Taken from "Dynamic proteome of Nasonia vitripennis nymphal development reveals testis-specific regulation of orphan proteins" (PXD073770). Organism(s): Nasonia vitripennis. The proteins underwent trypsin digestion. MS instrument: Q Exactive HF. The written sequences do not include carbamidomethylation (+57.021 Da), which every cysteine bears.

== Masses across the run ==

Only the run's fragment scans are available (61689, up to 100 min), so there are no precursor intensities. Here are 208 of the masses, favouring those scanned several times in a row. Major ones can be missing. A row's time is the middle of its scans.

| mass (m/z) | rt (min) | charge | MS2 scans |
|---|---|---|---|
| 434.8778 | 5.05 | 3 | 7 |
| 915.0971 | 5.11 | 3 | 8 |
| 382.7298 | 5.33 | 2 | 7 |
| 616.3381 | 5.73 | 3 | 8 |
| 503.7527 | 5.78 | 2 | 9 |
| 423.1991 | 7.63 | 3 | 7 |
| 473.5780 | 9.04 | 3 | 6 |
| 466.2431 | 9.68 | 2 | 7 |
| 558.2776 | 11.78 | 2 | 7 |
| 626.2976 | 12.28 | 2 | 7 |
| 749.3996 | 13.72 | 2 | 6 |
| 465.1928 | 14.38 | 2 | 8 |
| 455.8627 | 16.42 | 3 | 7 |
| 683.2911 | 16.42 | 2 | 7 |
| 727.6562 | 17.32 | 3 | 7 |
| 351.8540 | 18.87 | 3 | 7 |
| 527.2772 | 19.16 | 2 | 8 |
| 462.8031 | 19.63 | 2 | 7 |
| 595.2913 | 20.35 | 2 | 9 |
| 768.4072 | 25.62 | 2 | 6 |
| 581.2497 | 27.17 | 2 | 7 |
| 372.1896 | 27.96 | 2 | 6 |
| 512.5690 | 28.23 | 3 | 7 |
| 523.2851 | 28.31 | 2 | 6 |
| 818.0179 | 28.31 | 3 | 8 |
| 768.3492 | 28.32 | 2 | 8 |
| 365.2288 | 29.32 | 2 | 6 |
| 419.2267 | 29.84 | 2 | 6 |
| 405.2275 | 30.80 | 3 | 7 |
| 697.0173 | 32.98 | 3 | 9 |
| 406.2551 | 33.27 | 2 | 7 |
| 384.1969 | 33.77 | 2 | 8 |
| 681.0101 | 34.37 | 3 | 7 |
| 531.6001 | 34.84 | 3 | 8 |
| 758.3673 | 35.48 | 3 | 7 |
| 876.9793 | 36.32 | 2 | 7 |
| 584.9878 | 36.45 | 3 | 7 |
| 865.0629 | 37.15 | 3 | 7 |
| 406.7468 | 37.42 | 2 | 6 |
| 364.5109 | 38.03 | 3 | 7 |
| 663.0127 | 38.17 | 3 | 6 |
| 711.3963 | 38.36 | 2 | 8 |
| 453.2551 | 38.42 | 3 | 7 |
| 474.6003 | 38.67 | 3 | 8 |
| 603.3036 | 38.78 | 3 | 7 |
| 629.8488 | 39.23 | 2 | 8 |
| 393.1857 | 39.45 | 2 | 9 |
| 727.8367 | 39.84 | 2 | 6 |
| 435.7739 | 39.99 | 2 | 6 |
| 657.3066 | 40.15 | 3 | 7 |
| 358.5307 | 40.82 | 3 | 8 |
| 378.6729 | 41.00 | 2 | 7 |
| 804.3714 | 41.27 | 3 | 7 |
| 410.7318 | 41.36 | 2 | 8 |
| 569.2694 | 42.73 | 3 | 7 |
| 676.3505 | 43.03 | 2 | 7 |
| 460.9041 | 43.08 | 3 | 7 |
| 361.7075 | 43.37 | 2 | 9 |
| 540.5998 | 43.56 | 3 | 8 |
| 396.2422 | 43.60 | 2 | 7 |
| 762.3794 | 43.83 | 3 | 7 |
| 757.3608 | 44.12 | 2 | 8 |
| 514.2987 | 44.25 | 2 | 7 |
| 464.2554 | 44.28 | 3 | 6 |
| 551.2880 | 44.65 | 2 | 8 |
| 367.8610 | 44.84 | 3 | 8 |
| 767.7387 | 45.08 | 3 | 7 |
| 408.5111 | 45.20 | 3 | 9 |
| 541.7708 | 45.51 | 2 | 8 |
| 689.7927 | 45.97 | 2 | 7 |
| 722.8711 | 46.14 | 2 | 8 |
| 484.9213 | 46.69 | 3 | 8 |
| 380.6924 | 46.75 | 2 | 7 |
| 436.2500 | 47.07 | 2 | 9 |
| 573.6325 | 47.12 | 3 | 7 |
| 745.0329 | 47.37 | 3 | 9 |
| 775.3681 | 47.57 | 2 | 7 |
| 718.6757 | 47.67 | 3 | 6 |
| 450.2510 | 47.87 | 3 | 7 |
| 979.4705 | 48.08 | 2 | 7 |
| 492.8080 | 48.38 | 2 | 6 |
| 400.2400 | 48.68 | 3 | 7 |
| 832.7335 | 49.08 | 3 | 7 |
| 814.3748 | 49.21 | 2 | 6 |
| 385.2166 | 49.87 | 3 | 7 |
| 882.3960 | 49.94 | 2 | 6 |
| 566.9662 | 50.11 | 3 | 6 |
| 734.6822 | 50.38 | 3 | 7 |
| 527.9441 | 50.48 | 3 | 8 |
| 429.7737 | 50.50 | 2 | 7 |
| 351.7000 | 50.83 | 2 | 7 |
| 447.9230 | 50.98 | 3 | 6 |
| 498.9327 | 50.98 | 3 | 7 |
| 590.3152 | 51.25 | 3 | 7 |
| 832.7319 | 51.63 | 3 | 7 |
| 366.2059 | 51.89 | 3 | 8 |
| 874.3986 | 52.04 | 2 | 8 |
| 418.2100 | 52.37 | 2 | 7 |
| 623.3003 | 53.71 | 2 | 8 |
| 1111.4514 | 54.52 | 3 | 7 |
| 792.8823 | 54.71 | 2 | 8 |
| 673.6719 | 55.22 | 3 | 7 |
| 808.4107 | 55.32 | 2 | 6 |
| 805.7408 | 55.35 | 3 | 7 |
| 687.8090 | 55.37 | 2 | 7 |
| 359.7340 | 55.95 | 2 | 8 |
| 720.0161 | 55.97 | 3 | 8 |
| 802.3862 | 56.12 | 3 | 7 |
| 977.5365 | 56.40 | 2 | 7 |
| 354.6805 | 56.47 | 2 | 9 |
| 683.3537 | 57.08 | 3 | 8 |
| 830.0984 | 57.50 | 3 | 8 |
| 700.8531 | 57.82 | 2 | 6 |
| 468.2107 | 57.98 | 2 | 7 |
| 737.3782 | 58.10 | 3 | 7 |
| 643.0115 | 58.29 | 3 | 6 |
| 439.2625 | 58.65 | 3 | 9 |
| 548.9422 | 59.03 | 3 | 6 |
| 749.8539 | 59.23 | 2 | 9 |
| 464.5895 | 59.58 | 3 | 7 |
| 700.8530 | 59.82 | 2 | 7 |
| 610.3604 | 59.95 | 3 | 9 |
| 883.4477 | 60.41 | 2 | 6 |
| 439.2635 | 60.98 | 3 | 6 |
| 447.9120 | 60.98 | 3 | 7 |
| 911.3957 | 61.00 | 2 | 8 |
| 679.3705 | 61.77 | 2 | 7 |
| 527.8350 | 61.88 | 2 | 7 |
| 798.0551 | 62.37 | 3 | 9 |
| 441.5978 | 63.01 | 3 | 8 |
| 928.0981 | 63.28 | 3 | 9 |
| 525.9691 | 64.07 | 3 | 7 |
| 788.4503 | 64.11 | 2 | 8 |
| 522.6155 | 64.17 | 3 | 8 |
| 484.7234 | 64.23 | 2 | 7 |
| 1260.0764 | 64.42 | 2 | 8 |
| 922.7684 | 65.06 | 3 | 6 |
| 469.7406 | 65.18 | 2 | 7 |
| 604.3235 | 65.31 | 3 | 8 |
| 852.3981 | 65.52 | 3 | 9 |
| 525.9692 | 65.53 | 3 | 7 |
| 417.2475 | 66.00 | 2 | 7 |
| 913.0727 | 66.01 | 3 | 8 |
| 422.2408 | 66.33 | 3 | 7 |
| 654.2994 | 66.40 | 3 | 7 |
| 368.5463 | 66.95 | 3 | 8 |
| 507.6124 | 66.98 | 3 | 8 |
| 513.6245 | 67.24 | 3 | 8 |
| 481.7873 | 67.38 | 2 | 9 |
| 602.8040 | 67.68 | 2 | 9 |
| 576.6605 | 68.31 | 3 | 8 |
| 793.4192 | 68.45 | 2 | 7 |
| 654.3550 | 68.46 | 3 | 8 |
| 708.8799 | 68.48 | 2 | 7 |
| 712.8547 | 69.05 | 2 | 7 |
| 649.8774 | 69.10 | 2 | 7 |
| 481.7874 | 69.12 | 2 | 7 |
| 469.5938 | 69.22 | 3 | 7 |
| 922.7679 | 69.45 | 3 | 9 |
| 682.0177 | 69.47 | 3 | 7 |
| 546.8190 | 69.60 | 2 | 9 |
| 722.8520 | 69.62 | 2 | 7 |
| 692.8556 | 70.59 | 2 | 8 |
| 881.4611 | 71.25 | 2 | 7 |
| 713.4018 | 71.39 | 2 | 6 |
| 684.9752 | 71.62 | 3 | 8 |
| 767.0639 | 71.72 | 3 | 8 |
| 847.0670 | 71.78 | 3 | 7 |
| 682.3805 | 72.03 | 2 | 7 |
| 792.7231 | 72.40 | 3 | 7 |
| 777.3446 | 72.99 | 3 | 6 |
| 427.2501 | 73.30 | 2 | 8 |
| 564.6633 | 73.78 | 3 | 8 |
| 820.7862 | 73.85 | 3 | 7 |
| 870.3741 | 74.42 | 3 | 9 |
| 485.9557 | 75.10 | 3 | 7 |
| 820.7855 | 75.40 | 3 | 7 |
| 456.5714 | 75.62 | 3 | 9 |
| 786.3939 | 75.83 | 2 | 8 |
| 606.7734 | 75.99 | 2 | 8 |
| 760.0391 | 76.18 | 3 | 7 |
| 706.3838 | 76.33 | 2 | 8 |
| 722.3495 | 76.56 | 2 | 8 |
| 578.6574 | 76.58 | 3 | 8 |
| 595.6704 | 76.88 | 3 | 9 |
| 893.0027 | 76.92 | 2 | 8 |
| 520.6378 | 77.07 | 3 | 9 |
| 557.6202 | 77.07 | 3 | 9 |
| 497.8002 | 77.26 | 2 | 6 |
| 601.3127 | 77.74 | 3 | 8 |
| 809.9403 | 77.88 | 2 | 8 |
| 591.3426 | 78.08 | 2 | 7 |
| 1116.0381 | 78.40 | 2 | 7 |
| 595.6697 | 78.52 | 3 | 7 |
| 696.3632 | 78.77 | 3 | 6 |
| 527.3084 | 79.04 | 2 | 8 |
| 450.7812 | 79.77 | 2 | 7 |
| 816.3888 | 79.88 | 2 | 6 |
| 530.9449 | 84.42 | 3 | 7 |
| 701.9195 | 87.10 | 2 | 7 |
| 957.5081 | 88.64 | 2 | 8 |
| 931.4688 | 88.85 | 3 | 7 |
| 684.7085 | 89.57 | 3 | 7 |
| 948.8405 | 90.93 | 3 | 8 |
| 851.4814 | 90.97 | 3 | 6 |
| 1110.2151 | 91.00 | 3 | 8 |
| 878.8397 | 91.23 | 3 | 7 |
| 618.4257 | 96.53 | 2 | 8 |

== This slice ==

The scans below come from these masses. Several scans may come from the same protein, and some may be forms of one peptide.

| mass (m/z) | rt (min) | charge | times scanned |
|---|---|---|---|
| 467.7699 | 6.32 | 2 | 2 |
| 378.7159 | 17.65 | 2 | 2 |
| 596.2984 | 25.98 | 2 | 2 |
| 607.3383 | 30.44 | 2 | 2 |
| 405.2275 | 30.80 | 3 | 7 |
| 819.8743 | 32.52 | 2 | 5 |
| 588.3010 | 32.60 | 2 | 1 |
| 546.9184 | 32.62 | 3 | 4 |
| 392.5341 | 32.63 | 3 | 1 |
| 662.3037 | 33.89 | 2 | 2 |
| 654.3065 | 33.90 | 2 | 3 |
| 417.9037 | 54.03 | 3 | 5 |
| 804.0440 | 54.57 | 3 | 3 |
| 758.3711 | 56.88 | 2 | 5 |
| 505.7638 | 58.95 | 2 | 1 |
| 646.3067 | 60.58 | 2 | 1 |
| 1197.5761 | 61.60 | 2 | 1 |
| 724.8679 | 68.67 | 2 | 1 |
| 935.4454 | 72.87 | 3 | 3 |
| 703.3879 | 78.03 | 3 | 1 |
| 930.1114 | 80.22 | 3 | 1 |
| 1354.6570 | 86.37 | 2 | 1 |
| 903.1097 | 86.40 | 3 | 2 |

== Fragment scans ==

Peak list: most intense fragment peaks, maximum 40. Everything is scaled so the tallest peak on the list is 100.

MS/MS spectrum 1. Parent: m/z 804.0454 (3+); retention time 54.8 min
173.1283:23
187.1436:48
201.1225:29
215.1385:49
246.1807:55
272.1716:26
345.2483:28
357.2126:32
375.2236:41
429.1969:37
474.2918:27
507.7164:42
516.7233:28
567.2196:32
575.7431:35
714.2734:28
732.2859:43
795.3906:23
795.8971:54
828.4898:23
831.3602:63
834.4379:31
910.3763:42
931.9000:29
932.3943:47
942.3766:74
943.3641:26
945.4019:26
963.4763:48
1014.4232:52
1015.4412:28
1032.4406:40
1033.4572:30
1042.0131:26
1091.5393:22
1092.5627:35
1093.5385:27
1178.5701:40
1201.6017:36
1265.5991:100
Ranking: {"EHGSSSFVNSISSQENM(+15.99)VVEVK": "confident"}
Peaks accounted for:
y11: 1265.60
b8: 831.36
y2: 246.18
b10-H2O: 1014.42
y8: 963.48
b7: 732.29
b17-H2O^2: 910.38
b10-H2O^2: 507.72
y3: 375.22
b10: 1032.44
y10: 1178.57
y11-CH4SO: 1201.60
b6-H2O: 567.22
y3-H2O: 357.21
y7: 834.44
int. SI: 201.12
b10^2: 516.72
y4: 474.29
b9: 945.40
int. SI-CO: 173.13
y9: 1091.54

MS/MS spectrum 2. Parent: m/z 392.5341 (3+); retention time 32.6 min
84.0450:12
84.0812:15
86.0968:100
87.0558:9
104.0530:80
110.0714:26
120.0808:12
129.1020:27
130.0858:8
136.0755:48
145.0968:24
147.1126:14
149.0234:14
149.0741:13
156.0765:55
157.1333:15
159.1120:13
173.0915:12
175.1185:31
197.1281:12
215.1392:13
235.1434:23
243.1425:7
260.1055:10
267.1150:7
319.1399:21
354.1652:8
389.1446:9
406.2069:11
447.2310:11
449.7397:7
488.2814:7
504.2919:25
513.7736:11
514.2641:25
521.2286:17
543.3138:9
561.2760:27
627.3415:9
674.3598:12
Ranking: {"MQELLNKYH": "confident"}
Peaks accounted for:
imm(L/I): 86.10
imm(M): 104.05
y1: 156.08
imm(Y): 136.08
y4: 561.28
imm(H): 110.07
y8-NH3^2: 514.26
y2: 319.14
imm(K-NH3): 84.08
y5: 674.36
imm(E-H2O): 84.05
y3: 447.23
y8-H2O^2: 513.77
int. NKY: 406.21
b2: 260.11
b3: 389.14
imm(N): 87.06
int. NK: 243.14
y7-H2O^2: 449.74

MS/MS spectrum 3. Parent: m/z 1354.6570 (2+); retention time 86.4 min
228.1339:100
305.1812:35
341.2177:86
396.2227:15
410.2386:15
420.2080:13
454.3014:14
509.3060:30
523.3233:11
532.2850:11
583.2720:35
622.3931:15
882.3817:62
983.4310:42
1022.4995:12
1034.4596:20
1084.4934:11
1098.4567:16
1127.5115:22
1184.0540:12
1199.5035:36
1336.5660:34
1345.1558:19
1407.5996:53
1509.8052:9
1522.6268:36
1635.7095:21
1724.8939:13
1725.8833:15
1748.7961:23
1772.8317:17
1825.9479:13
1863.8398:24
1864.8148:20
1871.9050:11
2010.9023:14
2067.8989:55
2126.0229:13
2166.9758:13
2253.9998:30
Ranking: {"INIISVGFDLLDAHTDTPSDYDSAK isolated at M+1": "confident"}
Peaks accounted for:
b2: 228.13
b3: 341.22
y8: 882.38
y19: 2067.90
y13: 1407.60
y9: 983.43
y11: 1199.50
y14: 1522.63
y3: 305.18
y5: 583.27
y12: 1336.57
y21: 2254.00
y16: 1748.80
y21^2: 1127.51
y15: 1635.71
y19^2: 1034.46
precursor-H2O^2: 1345.16
y10: 1098.46
b6-H2O: 622.39
b16+i: 1725.88
b4: 454.30
y18: 2010.90
y4: 420.21
b16: 1724.89
y20: 2166.98
y22^2: 1184.05
b5-H2O: 523.32

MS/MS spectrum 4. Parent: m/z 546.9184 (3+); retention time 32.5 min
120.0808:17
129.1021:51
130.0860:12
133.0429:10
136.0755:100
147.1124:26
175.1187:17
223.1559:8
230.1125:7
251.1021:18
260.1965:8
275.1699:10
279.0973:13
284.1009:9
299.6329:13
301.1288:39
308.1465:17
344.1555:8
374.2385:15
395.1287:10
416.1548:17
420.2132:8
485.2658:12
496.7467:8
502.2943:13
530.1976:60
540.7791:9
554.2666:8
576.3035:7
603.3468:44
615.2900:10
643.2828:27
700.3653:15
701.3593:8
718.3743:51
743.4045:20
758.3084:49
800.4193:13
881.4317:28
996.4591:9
Ranking: {"YHDNIDYDTQNIK": "confident"}
Peaks accounted for:
imm(Y): 136.08
b4: 530.20
y1-H2O: 129.10
y6: 718.37
b6: 758.31
y5: 603.35
b2: 301.13
y7: 881.43
b5: 643.28
y1: 147.11
int. DY-CO: 251.10
b3: 416.15
y6-H2O: 700.37
y3: 374.24
int. DY: 279.10
y4: 502.29
y4-NH3: 485.27
y1-NH3: 130.09
a5: 615.29
y8: 996.46
int. TQN: 344.16
y2: 260.20
int. TQ: 230.11

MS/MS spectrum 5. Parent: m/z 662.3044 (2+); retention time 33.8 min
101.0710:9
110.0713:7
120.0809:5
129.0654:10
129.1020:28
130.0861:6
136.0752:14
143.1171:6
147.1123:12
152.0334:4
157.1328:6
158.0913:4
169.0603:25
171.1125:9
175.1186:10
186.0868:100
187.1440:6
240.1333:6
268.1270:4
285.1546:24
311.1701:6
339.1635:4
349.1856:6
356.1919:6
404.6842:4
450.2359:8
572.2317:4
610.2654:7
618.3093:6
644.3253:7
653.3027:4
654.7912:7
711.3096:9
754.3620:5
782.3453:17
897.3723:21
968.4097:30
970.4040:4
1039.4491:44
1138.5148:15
Ranking: {"GQVAADATCTW(+15.99)K": "fairly confident"}
Peaks accounted for:
b2: 186.09
y9: 1039.45
y8: 968.41
y1-H2O: 129.10
b2-NH3: 169.06
b3: 285.15
y7: 897.37
y6: 782.35
y10: 1138.51
y1: 147.11
y5: 711.31
int. VA: 171.11
imm(Q): 101.07
y3: 450.24
y4: 610.27
b4: 356.19
y1-NH3: 130.09
int. VA-CO: 143.12
y2: 349.19
b3-NH3: 268.13
a2: 158.09
b4-NH3: 339.16

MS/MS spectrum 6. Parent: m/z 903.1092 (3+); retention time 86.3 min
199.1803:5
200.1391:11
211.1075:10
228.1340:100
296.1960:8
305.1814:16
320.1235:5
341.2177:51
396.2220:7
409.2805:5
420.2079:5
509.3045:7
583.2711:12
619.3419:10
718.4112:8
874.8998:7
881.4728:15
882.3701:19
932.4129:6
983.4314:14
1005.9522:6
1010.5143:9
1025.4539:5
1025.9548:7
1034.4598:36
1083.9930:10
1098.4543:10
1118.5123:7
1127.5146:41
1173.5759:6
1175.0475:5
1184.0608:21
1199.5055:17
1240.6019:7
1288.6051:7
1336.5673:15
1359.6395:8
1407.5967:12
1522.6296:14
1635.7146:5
Ranking: {"INIISVGFDLLDAHTDTPSDYDSAK": "confident"}
Peaks accounted for:
b2: 228.13
b3: 341.22
y21^2: 1127.51
y19^2: 1034.46
y22^2: 1184.06
y11: 1199.51
y3: 305.18
y12: 1336.57
y9: 983.43
y14: 1522.63
y5: 583.27
y13: 1407.60
a2: 200.14
y20^2: 1083.99
b2-NH3: 211.11
y10: 1098.45
y16^2: 874.90
y19-NH3^2: 1025.95
y21-H2O^2: 1118.51
y23^2: 1240.60
y24-H2O^2: 1288.61
y17^2: 932.41
y18^2: 1005.95
y15: 1635.71
y22-H2O^2: 1175.05
y4: 420.21
y19-H2O^2: 1025.45
int. GFD: 320.12
Further peaks fit a co-eluting peptide: GKLPLTEVVGNLEADYEYVTNVGTK, 3+, precursor 903.81. Ions: y6 619.34, y7 718.41, y8 881.47, y9 1010.51, y10 1173.58, y12 1359.64

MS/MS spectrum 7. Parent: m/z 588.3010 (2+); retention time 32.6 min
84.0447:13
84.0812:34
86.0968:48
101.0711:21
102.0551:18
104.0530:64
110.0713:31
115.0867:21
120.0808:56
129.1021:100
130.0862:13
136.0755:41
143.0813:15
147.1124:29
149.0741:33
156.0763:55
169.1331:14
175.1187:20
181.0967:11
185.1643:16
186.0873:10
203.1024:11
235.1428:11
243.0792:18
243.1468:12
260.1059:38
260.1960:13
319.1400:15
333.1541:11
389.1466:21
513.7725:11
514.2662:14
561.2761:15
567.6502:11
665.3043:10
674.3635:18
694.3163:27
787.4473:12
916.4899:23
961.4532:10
The same neutral mass as scan 2, in a different charge state and at about the same time. The peaks in common include scan 2's b2, b3, y1, y2, y4 and y5.
Ranking: {"MQELLNKYH": "fairly confident"}
Peaks accounted for:
imm(M): 104.05
y1: 156.08
imm(L/I): 86.10
imm(Y): 136.08
b2: 260.11
imm(K-NH3): 84.08
imm(H): 110.07
y7: 916.49
b3: 389.15
imm(Q): 101.07
y5: 674.36
imm(E): 102.06
b2-NH3: 243.08
y4: 561.28
y2: 319.14
y8-NH3^2: 514.27
imm(E-H2O): 84.04
y6: 787.45
int. NK: 243.15
y8-H2O^2: 513.77

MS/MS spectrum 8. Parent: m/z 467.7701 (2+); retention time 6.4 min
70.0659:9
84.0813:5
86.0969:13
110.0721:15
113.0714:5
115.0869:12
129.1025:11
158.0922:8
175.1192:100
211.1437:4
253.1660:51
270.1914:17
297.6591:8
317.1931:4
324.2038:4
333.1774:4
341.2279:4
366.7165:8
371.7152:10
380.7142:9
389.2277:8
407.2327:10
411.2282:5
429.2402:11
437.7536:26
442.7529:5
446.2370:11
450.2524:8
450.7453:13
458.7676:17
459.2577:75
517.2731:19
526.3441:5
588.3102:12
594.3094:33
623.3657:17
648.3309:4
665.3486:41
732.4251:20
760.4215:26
Ranking: {"LRAPANHR": "confident"}
Peaks accounted for:
y1: 175.12
precursor-NH3^2: 459.26
b2-NH3: 253.17
y6: 665.35
y5: 594.31
b7: 760.42
a7: 732.43
b2: 270.19
precursor-H2O^2: 458.77
b6: 623.37
imm(H): 110.07
imm(L/I): 86.10
b7^2: 380.71
imm(P): 70.07
y5^2: 297.66
y1-NH3: 158.09
y7^2: 411.23
b3: 341.23
b3-NH3: 324.20
y6^2: 333.18

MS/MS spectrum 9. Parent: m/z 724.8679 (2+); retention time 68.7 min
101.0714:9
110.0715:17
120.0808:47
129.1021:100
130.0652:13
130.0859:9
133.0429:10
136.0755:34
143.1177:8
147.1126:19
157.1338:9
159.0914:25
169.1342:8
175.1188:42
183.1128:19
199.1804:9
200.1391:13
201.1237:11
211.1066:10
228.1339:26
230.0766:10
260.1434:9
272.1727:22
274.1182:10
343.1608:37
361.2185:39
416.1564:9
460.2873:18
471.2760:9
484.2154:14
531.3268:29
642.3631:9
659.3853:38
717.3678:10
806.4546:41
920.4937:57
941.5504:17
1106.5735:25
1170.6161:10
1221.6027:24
Ranking: {"LNDWNFQAVSVR": "confident"}
Peaks accounted for:
y8: 920.49
imm(F): 120.08
y1: 175.12
y7: 806.45
y3: 361.22
y6: 659.39
b3: 343.16
y5: 531.33
b2: 228.13
imm(W): 159.09
y9: 1106.57
y10: 1221.60
y4: 460.29
a2: 200.14
b2-NH3: 211.11
int. ND: 230.08
imm(Q): 101.07
int. NDW: 416.16

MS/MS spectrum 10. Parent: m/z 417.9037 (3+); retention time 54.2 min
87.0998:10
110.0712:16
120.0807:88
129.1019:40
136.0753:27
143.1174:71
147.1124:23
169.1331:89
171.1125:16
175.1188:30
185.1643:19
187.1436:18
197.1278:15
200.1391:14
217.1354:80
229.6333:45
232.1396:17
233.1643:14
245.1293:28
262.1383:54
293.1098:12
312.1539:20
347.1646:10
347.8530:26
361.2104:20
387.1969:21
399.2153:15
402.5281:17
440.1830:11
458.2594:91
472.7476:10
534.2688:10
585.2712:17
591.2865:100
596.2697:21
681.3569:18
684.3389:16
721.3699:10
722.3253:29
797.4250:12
Ranking: {"IKYEFLPVDK": "confident"}
Peaks accounted for:
y4: 458.26
imm(F): 120.08
y2: 262.14
y4^2: 229.63
y1-H2O: 129.10
imm(Y): 136.08
y1: 147.11
int. PVD: 312.15
y3: 361.21
b5: 681.36
int. YEF: 440.18

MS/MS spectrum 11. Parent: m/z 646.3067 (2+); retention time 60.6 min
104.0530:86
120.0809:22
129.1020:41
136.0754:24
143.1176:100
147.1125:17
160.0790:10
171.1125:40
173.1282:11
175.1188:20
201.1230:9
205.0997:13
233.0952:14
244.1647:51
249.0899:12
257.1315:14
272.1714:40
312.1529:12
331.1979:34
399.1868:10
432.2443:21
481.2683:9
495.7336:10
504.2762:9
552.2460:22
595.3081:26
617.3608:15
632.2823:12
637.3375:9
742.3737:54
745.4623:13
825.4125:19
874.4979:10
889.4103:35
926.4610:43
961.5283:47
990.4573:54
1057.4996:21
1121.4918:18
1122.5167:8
Ranking: {"GLMTM(+15.99)FYTSPK": "confident"}
Peaks accounted for:
a2: 143.12
imm(M): 104.05
y6: 742.37
y8: 990.46
y2: 244.16
y8-CH4SO: 926.46
y1-H2O: 129.10
b2: 171.11
y7: 889.41
y3: 331.20
y5: 595.31
imm(Y): 136.08
y9-H2O^2: 552.25
imm(F): 120.08
y4: 432.24
y9-CH4SO: 1057.50
y7-CH4SO: 825.41
y9: 1121.49
y1: 147.11
int. MT: 233.10
int. MT-CO: 205.10
int. TM(+15.99): 249.09
y8^2: 495.73

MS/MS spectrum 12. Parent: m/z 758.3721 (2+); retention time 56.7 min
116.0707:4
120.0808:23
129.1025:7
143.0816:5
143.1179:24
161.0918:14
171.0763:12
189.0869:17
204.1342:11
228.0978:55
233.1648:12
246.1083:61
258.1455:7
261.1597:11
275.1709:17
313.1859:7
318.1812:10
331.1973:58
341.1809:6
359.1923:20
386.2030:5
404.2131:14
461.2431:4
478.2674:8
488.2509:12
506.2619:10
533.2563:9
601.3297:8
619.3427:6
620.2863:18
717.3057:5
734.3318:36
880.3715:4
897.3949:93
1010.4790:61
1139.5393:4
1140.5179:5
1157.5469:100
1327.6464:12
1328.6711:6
Ranking: {"TSGIFLYNSEEAGK": "confident"}
Peaks accounted for:
y10: 1157.55
y8: 897.39
y9: 1010.48
b3: 246.11
a4: 331.20
b3-H2O: 228.10
y7: 734.33
imm(F): 120.08
b4: 359.19
y6: 620.29
y3: 275.17
b2: 189.09
a2: 161.09
y4: 404.21
b5-H2O: 488.25
int. IF-CO: 233.16
b2-H2O: 171.08
y12: 1327.65
y2: 204.13
int. IF: 261.16
int. GIF: 318.18
b5: 506.26
y5: 533.26
b6-H2O: 601.33
a5: 478.27
y1-H2O: 129.10
y3-NH3: 258.15
b6: 619.34
b4-H2O: 341.18
y4-H2O: 386.20
y10-NH3: 1140.52
y7-NH3: 717.31
y10-H2O: 1139.54
y8-NH3: 880.37

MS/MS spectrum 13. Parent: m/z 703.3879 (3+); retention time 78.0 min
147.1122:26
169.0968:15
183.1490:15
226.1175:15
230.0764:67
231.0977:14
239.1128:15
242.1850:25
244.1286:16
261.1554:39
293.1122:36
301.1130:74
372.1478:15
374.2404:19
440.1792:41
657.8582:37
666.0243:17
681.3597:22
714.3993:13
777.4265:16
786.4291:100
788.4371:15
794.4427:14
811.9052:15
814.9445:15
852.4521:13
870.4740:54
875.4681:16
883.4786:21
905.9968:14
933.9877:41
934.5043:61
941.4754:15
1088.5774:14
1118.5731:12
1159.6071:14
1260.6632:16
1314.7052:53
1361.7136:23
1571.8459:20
Relative to scan 10, the neutral mass is about 856.45 Da heavier. Shared peaks include scan 10's b5 and y1. Moved by the same mass, divided by the ion's charge: scan 10's y2 to 1118.57 (y9 here), y4 to 1314.71 (y11 here), y4^2 to 657.86 (y11^2 here).
Ranking: {"IKYEFLPVDKMQELLNK": "confident"}
Peaks accounted for:
y11: 1314.71
y15^2: 933.99
int. YEF: 440.18
y2: 261.16
y11^2: 657.86
y1: 147.11
b2: 242.19
b5: 681.36
y3: 374.24
y7: 875.47
b6-NH3: 777.43
y2-NH3: 244.13
b6: 794.44
b9-NH3: 1088.58
y12^2: 714.40
y14^2: 852.45
y9: 1118.57
Further peaks fit a co-eluting peptide: NDAAPAPLTTAEEELAELKK, 3+, precursor 704.37. Ions: b2 230.08, b3 301.11, b4 372.15, y11 1260.66, y12 1361.71, y14 1571.85

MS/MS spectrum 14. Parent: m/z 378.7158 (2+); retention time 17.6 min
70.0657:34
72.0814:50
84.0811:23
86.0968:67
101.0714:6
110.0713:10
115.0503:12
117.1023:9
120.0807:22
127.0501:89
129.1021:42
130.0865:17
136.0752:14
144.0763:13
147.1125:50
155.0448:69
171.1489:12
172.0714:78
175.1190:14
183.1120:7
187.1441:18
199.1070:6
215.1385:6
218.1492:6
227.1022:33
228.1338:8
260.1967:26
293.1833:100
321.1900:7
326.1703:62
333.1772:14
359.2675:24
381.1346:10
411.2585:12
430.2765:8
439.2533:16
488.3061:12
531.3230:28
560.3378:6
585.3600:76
Ranking: {"GNPEVIK": "confident"}
Peaks accounted for:
y5^2: 293.18
b2: 172.07
y5: 585.36
b2-NH3: 155.04
imm(L/I): 86.10
int. PEV: 326.17
imm(V): 72.08
y1: 147.11
y1-H2O: 129.10
imm(P): 70.07
int. PE: 227.10
y2: 260.20
y3: 359.27
imm(K-NH3): 84.08
y1-NH3: 130.09
int. PEVI: 439.25
a2: 144.08
y4: 488.31
int. PE-CO: 199.11

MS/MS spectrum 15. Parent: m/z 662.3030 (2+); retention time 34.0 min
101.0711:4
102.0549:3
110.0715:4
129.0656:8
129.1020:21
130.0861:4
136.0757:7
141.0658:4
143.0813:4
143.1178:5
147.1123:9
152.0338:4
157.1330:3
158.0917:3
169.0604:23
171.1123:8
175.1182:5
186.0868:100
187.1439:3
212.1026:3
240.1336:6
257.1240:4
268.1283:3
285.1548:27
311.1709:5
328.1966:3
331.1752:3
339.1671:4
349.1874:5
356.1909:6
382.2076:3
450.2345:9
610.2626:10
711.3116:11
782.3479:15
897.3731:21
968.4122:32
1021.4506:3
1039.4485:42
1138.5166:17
Same precursor as scan 5 and at about the same time. Recurring here: scan 5's y3, y4, y5, y6, y7, y8, y9 and y10.
Ranking: {"GQVAADATCTW(+15.99)K": "fairly confident"}
Peaks accounted for:
b2: 186.09
y9: 1039.45
y8: 968.41
b3: 285.15
b2-NH3: 169.06
y7: 897.37
y1-H2O: 129.10
y10: 1138.52
y6: 782.35
y5: 711.31
y4: 610.26
y1: 147.11
y3: 450.23
int. VA: 171.11
b4: 356.19
y2: 349.19
int. VA-CO: 143.12
imm(Q): 101.07
int. AA: 143.08
y1-NH3: 130.09
b4-NH3: 339.17
b3-NH3: 268.13
y2-H2O: 331.18
a4: 328.20
a2: 158.09

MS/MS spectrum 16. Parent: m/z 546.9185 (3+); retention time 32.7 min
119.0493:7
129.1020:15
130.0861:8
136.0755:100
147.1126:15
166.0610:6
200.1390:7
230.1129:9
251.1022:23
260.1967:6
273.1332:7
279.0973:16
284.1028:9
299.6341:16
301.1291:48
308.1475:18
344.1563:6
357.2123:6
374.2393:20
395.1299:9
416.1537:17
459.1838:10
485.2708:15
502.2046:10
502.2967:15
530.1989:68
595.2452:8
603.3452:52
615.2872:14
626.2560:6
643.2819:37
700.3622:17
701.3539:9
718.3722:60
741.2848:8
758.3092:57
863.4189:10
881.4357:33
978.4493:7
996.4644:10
Same precursor as scan 4 and at about the same time. The peaks in common include that scan's y1, y2, y3, y4, y5, y6, y7 and y8.
Ranking: {"YHDNIDYDTQNIK": "confident"}
Peaks accounted for:
imm(Y): 136.08
b4: 530.20
y6: 718.37
b6: 758.31
y5: 603.35
b2: 301.13
b5: 643.28
y7: 881.44
int. DY-CO: 251.10
y3: 374.24
b3: 416.15
y6-H2O: 700.36
int. DY: 279.10
y4: 502.30
y1: 147.11
y4-NH3: 485.27
y1-H2O: 129.10
a5: 615.29
y8: 996.46
int. DTQN: 459.18
y7-H2O: 863.42
a4: 502.20
int. TQ: 230.11
b6-NH3: 741.28
y1-NH3: 130.09
a2: 273.13
y8-H2O: 978.45
y2: 260.20
int. TQN: 344.16
y3-NH3: 357.21
b5-NH3: 626.26

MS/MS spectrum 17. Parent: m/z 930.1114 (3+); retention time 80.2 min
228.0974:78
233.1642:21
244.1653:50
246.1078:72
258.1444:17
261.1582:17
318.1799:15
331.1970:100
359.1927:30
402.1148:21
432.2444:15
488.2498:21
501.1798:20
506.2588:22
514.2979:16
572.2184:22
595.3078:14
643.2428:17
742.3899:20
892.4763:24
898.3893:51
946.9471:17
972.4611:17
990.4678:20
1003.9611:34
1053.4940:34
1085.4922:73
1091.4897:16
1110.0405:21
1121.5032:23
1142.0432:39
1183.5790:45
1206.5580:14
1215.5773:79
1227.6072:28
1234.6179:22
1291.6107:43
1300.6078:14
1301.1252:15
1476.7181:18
Relative to scan 11, this peptide measures about 1496.71 Da heavier. The peaks in common include that scan's y2, y3, y4, y5, y8 and y9.
Ranking: {"TSGIFLYNSEEAGKGLMTM(+15.99)FYTSPK": "fairly confident"}
Peaks accounted for:
y3: 331.20
y21^2: 1215.58
b3-H2O: 228.10
y19^2: 1085.49
b3: 246.11
y2: 244.17
y21-CH4SO^2: 1183.58
y11: 1291.61
y20^2: 1142.04
y19-CH4SO^2: 1053.49
y18^2: 1003.96
b4: 359.19
y11-CH4SO: 1227.61
y9: 1121.50
b5: 506.26
y20-CH4SO^2: 1110.04
b5-H2O: 488.25
int. IF-CO: 233.16
y8: 990.47
y13: 1476.72
y17^2: 946.95
int. IF: 261.16
y8-H2O: 972.46
int. SGI: 258.14
y4: 432.24
int. GIF: 318.18
y23^2: 1300.61
y21-H2O^2: 1206.56
y5: 595.31

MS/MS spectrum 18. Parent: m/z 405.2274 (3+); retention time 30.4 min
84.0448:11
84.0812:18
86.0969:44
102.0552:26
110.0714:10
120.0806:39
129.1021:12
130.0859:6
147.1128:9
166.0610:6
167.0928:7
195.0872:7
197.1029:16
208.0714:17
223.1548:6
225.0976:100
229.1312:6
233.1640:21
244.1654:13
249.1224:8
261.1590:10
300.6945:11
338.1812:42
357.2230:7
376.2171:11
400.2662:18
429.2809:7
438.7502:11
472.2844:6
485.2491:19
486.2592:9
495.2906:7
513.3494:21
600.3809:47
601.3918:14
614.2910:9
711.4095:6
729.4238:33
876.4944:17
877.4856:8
Ranking: {"SHIFESLRPK": "confident"}
Peaks accounted for:
b2: 225.10
y5: 600.38
imm(L/I): 86.10
b3: 338.18
imm(F): 120.08
y6: 729.42
imm(E): 102.06
y4: 513.35
int. IF-CO: 233.16
b4: 485.25
y3: 400.27
imm(K-NH3): 84.08
y7: 876.49
a2: 197.10
y2: 244.17
y1-H2O: 129.10
imm(E-H2O): 84.04
y7^2: 438.75
y5^2: 300.69
y9^3: 376.22
imm(H): 110.07
int. IF: 261.16
y1: 147.11
b5: 614.29
y8^2: 495.29
int. SLR: 357.22
y1-NH3: 130.09
y6-H2O: 711.41

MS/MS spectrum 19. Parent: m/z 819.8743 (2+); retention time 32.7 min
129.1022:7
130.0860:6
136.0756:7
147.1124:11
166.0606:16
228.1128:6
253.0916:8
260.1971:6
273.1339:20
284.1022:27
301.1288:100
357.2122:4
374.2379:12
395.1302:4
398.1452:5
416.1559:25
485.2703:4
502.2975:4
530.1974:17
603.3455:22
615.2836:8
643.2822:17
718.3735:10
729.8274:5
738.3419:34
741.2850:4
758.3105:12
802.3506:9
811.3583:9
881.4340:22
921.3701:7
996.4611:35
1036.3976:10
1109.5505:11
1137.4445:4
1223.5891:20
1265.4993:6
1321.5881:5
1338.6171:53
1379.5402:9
The same neutral mass as scan 16, at another charge and at about the same time. The peaks in common include that scan's y1, y2, y3, y4, y5, y6, y7 and y8.
Ranking: {"YHDNIDYDTQNIK": "confident"}
Peaks accounted for:
b2: 301.13
y11: 1338.62
y8: 996.46
y12^2: 738.34
b3: 416.16
y7: 881.43
y5: 603.35
y10: 1223.59
a2: 273.13
b4: 530.20
b5: 643.28
y3: 374.24
b6: 758.31
y1: 147.11
y9: 1109.55
b8: 1036.40
y6: 718.37
b11: 1379.54
precursor-NH3^2: 811.36
a5: 615.28
int. HD: 253.09
imm(Y): 136.08
b7: 921.37
y1-H2O: 129.10
y2: 260.20
y1-NH3: 130.09
b10: 1265.50
y11-NH3: 1321.59
b3-H2O: 398.15
y12-NH3^2: 729.83
b6-NH3: 741.29
b9: 1137.44
y4: 502.30
y3-NH3: 357.21
y4-NH3: 485.27

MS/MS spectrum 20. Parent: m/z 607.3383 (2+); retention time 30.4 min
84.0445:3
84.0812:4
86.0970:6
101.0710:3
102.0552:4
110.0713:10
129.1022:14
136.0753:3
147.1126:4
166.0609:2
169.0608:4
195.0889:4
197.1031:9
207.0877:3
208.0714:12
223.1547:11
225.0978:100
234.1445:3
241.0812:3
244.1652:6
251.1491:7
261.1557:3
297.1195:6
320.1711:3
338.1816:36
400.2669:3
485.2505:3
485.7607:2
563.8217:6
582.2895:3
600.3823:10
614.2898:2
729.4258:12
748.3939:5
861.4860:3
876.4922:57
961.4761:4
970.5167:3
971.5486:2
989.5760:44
Same neutral mass as scan 18, in a different charge state and at about the same time. The peaks in common include that scan's b4, b5, y1, y2, y3, y5, y6 and y7.
Ranking: {"SHIFESLRPK": "confident"}
Peaks accounted for:
b2: 225.10
y7: 876.49
y8: 989.58
b3: 338.18
y1-H2O: 129.10
y6: 729.43
int. HI-CO: 223.15
imm(H): 110.07
y5: 600.38
a2: 197.10
int. HI: 251.15
imm(L/I): 86.10
y9^2: 563.82
y2: 244.17
imm(E): 102.06
y1: 147.11
imm(K-NH3): 84.08
b3-H2O: 320.17
b8: 970.52
b4: 485.25
y3: 400.27
b2-H2O: 207.09
imm(E-H2O): 84.04
b5: 614.29
b8^2: 485.76

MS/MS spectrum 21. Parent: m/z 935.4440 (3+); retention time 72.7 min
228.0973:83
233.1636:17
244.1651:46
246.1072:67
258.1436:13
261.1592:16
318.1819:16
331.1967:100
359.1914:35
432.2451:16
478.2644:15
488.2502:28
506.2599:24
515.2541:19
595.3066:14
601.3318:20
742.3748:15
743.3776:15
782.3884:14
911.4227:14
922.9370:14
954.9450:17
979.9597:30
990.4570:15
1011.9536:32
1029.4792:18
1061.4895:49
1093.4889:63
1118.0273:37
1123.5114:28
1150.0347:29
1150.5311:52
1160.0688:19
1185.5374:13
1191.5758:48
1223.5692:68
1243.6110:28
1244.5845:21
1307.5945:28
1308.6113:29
Against scan 17, this peptide measures about 16.00 Da heavier. Recurring here: that scan's b3, b4, b5, y2, y3, y4, y5 and y8. Shifted by that mass, divided by the ion's charge: scan 17's y11 to 1307.59, y17^2 to 954.95, y18^2 to 1011.95, y19^2 to 1093.49, y20^2 to 1150.03.
Ranking: {"TSGIFLYNSEEAGKGLM(+15.99)TM(+15.99)FYTSPK": "confident"}
Peaks accounted for:
y3: 331.20
b3-H2O: 228.10
y21^2: 1223.57
b3: 246.11
y19^2: 1093.49
y20^2+i: 1150.53
y19-CH4SO^2: 1061.49
y2: 244.17
y20-CH4SO^2: 1118.03
b4: 359.19
y18^2: 1011.95
y18-CH4SO^2: 979.96
y23^2: 1308.61
y20^2: 1150.03
b5-H2O: 488.25
y11: 1307.59
b5: 506.26
b6-H2O: 601.33
y17^2: 954.95
int. IF-CO: 233.16
int. GIF: 318.18
y4: 432.25
int. IF: 261.16
y8: 990.46
a5: 478.26
y6: 742.37
y5: 595.31
y16^2: 911.42
y14^2: 782.39
y17-CH4SO^2: 922.94
int. SGI: 258.14

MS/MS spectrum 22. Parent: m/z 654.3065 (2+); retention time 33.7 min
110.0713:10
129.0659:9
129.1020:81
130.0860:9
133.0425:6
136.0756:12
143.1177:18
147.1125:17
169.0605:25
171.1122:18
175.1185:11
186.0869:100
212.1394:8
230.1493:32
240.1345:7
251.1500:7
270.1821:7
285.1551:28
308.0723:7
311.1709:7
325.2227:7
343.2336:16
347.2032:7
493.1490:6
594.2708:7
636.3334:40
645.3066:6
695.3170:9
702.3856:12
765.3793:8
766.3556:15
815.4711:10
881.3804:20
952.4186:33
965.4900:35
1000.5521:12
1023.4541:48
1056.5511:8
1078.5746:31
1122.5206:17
Against scan 15, this peptide measures about 15.99 Da lighter. Shared peaks include scan 15's b2, b3 and y1. Moved by the same mass: that scan's y4 to 594.27, y5 to 695.32, y6 to 766.36, y7 to 881.38, y8 to 952.42.
Ranking: {"GQVAADATCTWK": "confident"}
Peaks accounted for:
b2: 186.09
y1-H2O: 129.10
y9: 1023.45
y8: 952.42
b3: 285.16
b2-NH3: 169.06
y7: 881.38
int. VA-CO: 143.12
int. VA: 171.11
y10: 1122.52
y1: 147.11
y6: 766.36
y5: 695.32
y1-NH3: 130.09
y4: 594.27
imm(C(cam)): 133.04
Further peaks fit a co-eluting peptide: TKISLEPGTAYK, 2+, precursor 654.36. Ions: b2 230.15, b3 343.23, y6 636.33, y7 765.38, y9 965.49, y10 1078.57

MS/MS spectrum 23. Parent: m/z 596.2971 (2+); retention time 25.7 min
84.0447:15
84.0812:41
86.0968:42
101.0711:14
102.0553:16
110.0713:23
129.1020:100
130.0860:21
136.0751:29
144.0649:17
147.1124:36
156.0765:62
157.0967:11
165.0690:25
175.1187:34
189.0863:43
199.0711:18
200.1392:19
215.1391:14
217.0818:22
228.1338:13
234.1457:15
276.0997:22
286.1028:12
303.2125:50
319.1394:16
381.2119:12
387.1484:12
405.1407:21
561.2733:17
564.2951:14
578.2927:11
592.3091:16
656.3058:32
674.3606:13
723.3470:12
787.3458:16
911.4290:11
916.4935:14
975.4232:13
Relative to scan 7, this peptide measures about 15.99 Da heavier. The peaks in common include scan 7's y1, y2, y4, y5 and y7. Moved by the same mass: scan 7's b2 to 276.10, b3 to 405.14.
Ranking: {"M(+15.99)QELLNKYH": "confident"}
Peaks accounted for:
y1: 156.08
imm(L/I): 86.10
imm(K-NH3): 84.08
imm(Y): 136.08
imm(H): 110.07
b2: 276.10
b3: 405.14
y4: 561.27
y2: 319.14
imm(E): 102.06
imm(E-H2O): 84.04
imm(Q): 101.07
y7: 916.49
precursor-CH4SO^2: 564.30
y5: 674.36

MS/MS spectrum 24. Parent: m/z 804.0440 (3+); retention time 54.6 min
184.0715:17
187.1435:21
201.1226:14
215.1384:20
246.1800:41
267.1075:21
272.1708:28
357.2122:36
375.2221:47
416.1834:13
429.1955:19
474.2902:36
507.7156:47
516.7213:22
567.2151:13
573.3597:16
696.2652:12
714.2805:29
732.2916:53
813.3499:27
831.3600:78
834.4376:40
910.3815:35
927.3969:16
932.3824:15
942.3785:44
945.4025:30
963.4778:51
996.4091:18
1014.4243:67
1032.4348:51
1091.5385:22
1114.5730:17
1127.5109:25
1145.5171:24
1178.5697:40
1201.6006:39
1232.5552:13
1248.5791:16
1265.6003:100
Same precursor as scan 1 and at about the same time. The peaks in common include that scan's y2, y3, y4, y7, y8, y9, y10 and y11.
Ranking: {"EHGSSSFVNSISSQENM(+15.99)VVEVK": "confident"}
Peaks accounted for:
y11: 1265.60
b8: 831.36
b10-H2O: 1014.42
b7: 732.29
y8: 963.48
b10: 1032.43
b10-H2O^2: 507.72
y3: 375.22
y2: 246.18
y10: 1178.57
y7: 834.44
y11-CH4SO: 1201.60
y4: 474.29
y3-H2O: 357.21
b17-H2O^2: 910.38
b9: 945.40
b7-H2O: 714.28
b8-H2O: 813.35
b11-H2O: 1127.51
b11: 1145.52
y9: 1091.54
b10^2: 516.72
b2: 267.11
y10-CH4SO: 1114.57
y11-NH3: 1248.58
y5: 573.36
b9-H2O: 927.40
int. SI: 201.12
b6-H2O: 567.22
b8^2: 416.18
b12: 1232.56

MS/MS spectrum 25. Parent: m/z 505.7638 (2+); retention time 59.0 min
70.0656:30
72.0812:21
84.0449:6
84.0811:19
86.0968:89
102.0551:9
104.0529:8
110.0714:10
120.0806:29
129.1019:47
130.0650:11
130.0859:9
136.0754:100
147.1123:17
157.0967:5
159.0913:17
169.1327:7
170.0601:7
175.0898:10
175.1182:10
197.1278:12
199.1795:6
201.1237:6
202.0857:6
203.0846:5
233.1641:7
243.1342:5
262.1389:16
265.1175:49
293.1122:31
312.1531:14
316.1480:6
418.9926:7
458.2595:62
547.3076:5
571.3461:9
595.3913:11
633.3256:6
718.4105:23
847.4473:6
Relative to scan 10, the neutral mass is about 241.18 Da lighter. Shared peaks include scan 10's y1, y2 and y4.
Ranking: {"YEFLPVDK": "confident"}
Peaks accounted for:
imm(Y): 136.08
imm(L/I): 86.10
y4: 458.26
a2: 265.12
y1-H2O: 129.10
b2: 293.11
imm(P): 70.07
imm(F): 120.08
y6: 718.41
imm(V): 72.08
imm(K-NH3): 84.08
y1: 147.11
y2: 262.14
int. PVD: 312.15
int. PV: 197.13
y1-NH3: 130.09
imm(E): 102.06
y5: 571.35
int. PV-CO: 169.13
imm(E-H2O): 84.04
y7: 847.45

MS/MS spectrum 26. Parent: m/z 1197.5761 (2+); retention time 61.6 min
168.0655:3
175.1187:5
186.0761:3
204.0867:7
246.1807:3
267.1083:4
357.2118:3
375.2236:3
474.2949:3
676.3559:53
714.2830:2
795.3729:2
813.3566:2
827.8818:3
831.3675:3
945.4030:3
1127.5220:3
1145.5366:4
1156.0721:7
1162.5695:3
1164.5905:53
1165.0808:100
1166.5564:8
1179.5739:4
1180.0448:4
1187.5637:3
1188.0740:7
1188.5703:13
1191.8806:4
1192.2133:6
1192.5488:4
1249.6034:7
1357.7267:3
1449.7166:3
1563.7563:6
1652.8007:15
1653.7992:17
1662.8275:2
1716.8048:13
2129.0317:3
Relative to scan 24, this peptide measures about 15.97 Da lighter. Shared peaks include that scan's b2, b8, b9, b11, y2, y3 and y4. Shifted by that mass: scan 24's y11 to 1249.60.
Ranking: {"EHGSSSFVNSISSQENMVVEVK": "fairly confident"}
Peaks accounted for:
precursor-H2O^2: 1188.57
y11: 1249.60
y14: 1563.76
b2: 267.11
b11: 1145.54
y4: 474.29
y3: 375.22
b8: 831.37
b11-H2O: 1127.52
y2: 246.18
y10: 1162.57
y3-H2O: 357.21
b9: 945.40
y13: 1449.72
b7-H2O: 714.28
b8-H2O: 813.36
y15: 1662.83

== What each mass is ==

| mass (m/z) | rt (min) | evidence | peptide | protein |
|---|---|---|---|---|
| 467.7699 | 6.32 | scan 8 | LRAPANHR | CUB domain-containing protein (A0A7M7G9Y2) |
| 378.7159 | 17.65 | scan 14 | GNPEVIK | CUB domain-containing protein (A0A7M7G9Y2) |
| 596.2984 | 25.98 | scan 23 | M(+15.99)QELLNKYH | CUB domain-containing protein (A0A7M7G9Y2) |
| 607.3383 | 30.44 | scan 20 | SHIFESLRPK | CUB domain-containing protein (A0A7M7G9Y2) |
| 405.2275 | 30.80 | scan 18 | SHIFESLRPK | CUB domain-containing protein (A0A7M7G9Y2) |
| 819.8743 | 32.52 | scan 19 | YHDNIDYDTQNIK | CUB domain-containing protein (A0A7M7G9Y2) |
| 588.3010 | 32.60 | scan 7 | MQELLNKYH | CUB domain-containing protein (A0A7M7G9Y2) |
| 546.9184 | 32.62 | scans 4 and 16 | YHDNIDYDTQNIK | CUB domain-containing protein (A0A7M7G9Y2) |
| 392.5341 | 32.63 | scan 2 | MQELLNKYH | CUB domain-containing protein (A0A7M7G9Y2) |
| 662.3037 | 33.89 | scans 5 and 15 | GQVAADATCTW(+15.99)K | CUB domain-containing protein (A0A7M7G9Y2) |
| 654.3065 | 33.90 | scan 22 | GQVAADATCTWK | CUB domain-containing protein (A0A7M7G9Y2) |
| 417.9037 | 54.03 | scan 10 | IKYEFLPVDK | CUB domain-containing protein (A0A7M7G9Y2) |
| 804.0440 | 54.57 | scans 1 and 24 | EHGSSSFVNSISSQENM(+15.99)VVEVK | CUB domain-containing protein (A0A7M7G9Y2) |
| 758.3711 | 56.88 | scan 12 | TSGIFLYNSEEAGK | CUB domain-containing protein (A0A7M7G9Y2) |
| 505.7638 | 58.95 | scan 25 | YEFLPVDK | CUB domain-containing protein (A0A7M7G9Y2) |
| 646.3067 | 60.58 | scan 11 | GLMTM(+15.99)FYTSPK | CUB domain-containing protein (A0A7M7G9Y2) |
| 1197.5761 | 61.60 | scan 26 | EHGSSSFVNSISSQENMVVEVK | CUB domain-containing protein (A0A7M7G9Y2) |
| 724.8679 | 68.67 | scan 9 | LNDWNFQAVSVR | CUB domain-containing protein (A0A7M7G9Y2) |
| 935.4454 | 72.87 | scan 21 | TSGIFLYNSEEAGKGLM(+15.99)TM(+15.99)FYTSPK | CUB domain-containing protein (A0A7M7G9Y2) |
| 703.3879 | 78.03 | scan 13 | IKYEFLPVDKMQELLNK | CUB domain-containing protein (A0A7M7G9Y2) |
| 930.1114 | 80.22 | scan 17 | TSGIFLYNSEEAGKGLMTM(+15.99)FYTSPK | CUB domain-containing protein (A0A7M7G9Y2) |
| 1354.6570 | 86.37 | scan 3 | INIISVGFDLLDAHTDTPSDYDSAK isolated at M+1 | CUB domain-containing protein (A0A7M7G9Y2) |
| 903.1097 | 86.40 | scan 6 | INIISVGFDLLDAHTDTPSDYDSAK | CUB domain-containing protein (A0A7M7G9Y2) |

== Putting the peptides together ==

- Scans 1, 2, 3, 4, 5, 6, 7, 8, 9, 10, 11, 12, 13, 14, 15, 16, 17, 18, 19, 20, 21, 22, 23, 24, 25 and 26: 15 peptides of CUB domain-containing protein (100123346, A0A7M7G9Y2). These scans cover residues 23-51 and 71-194 of its 194 residues.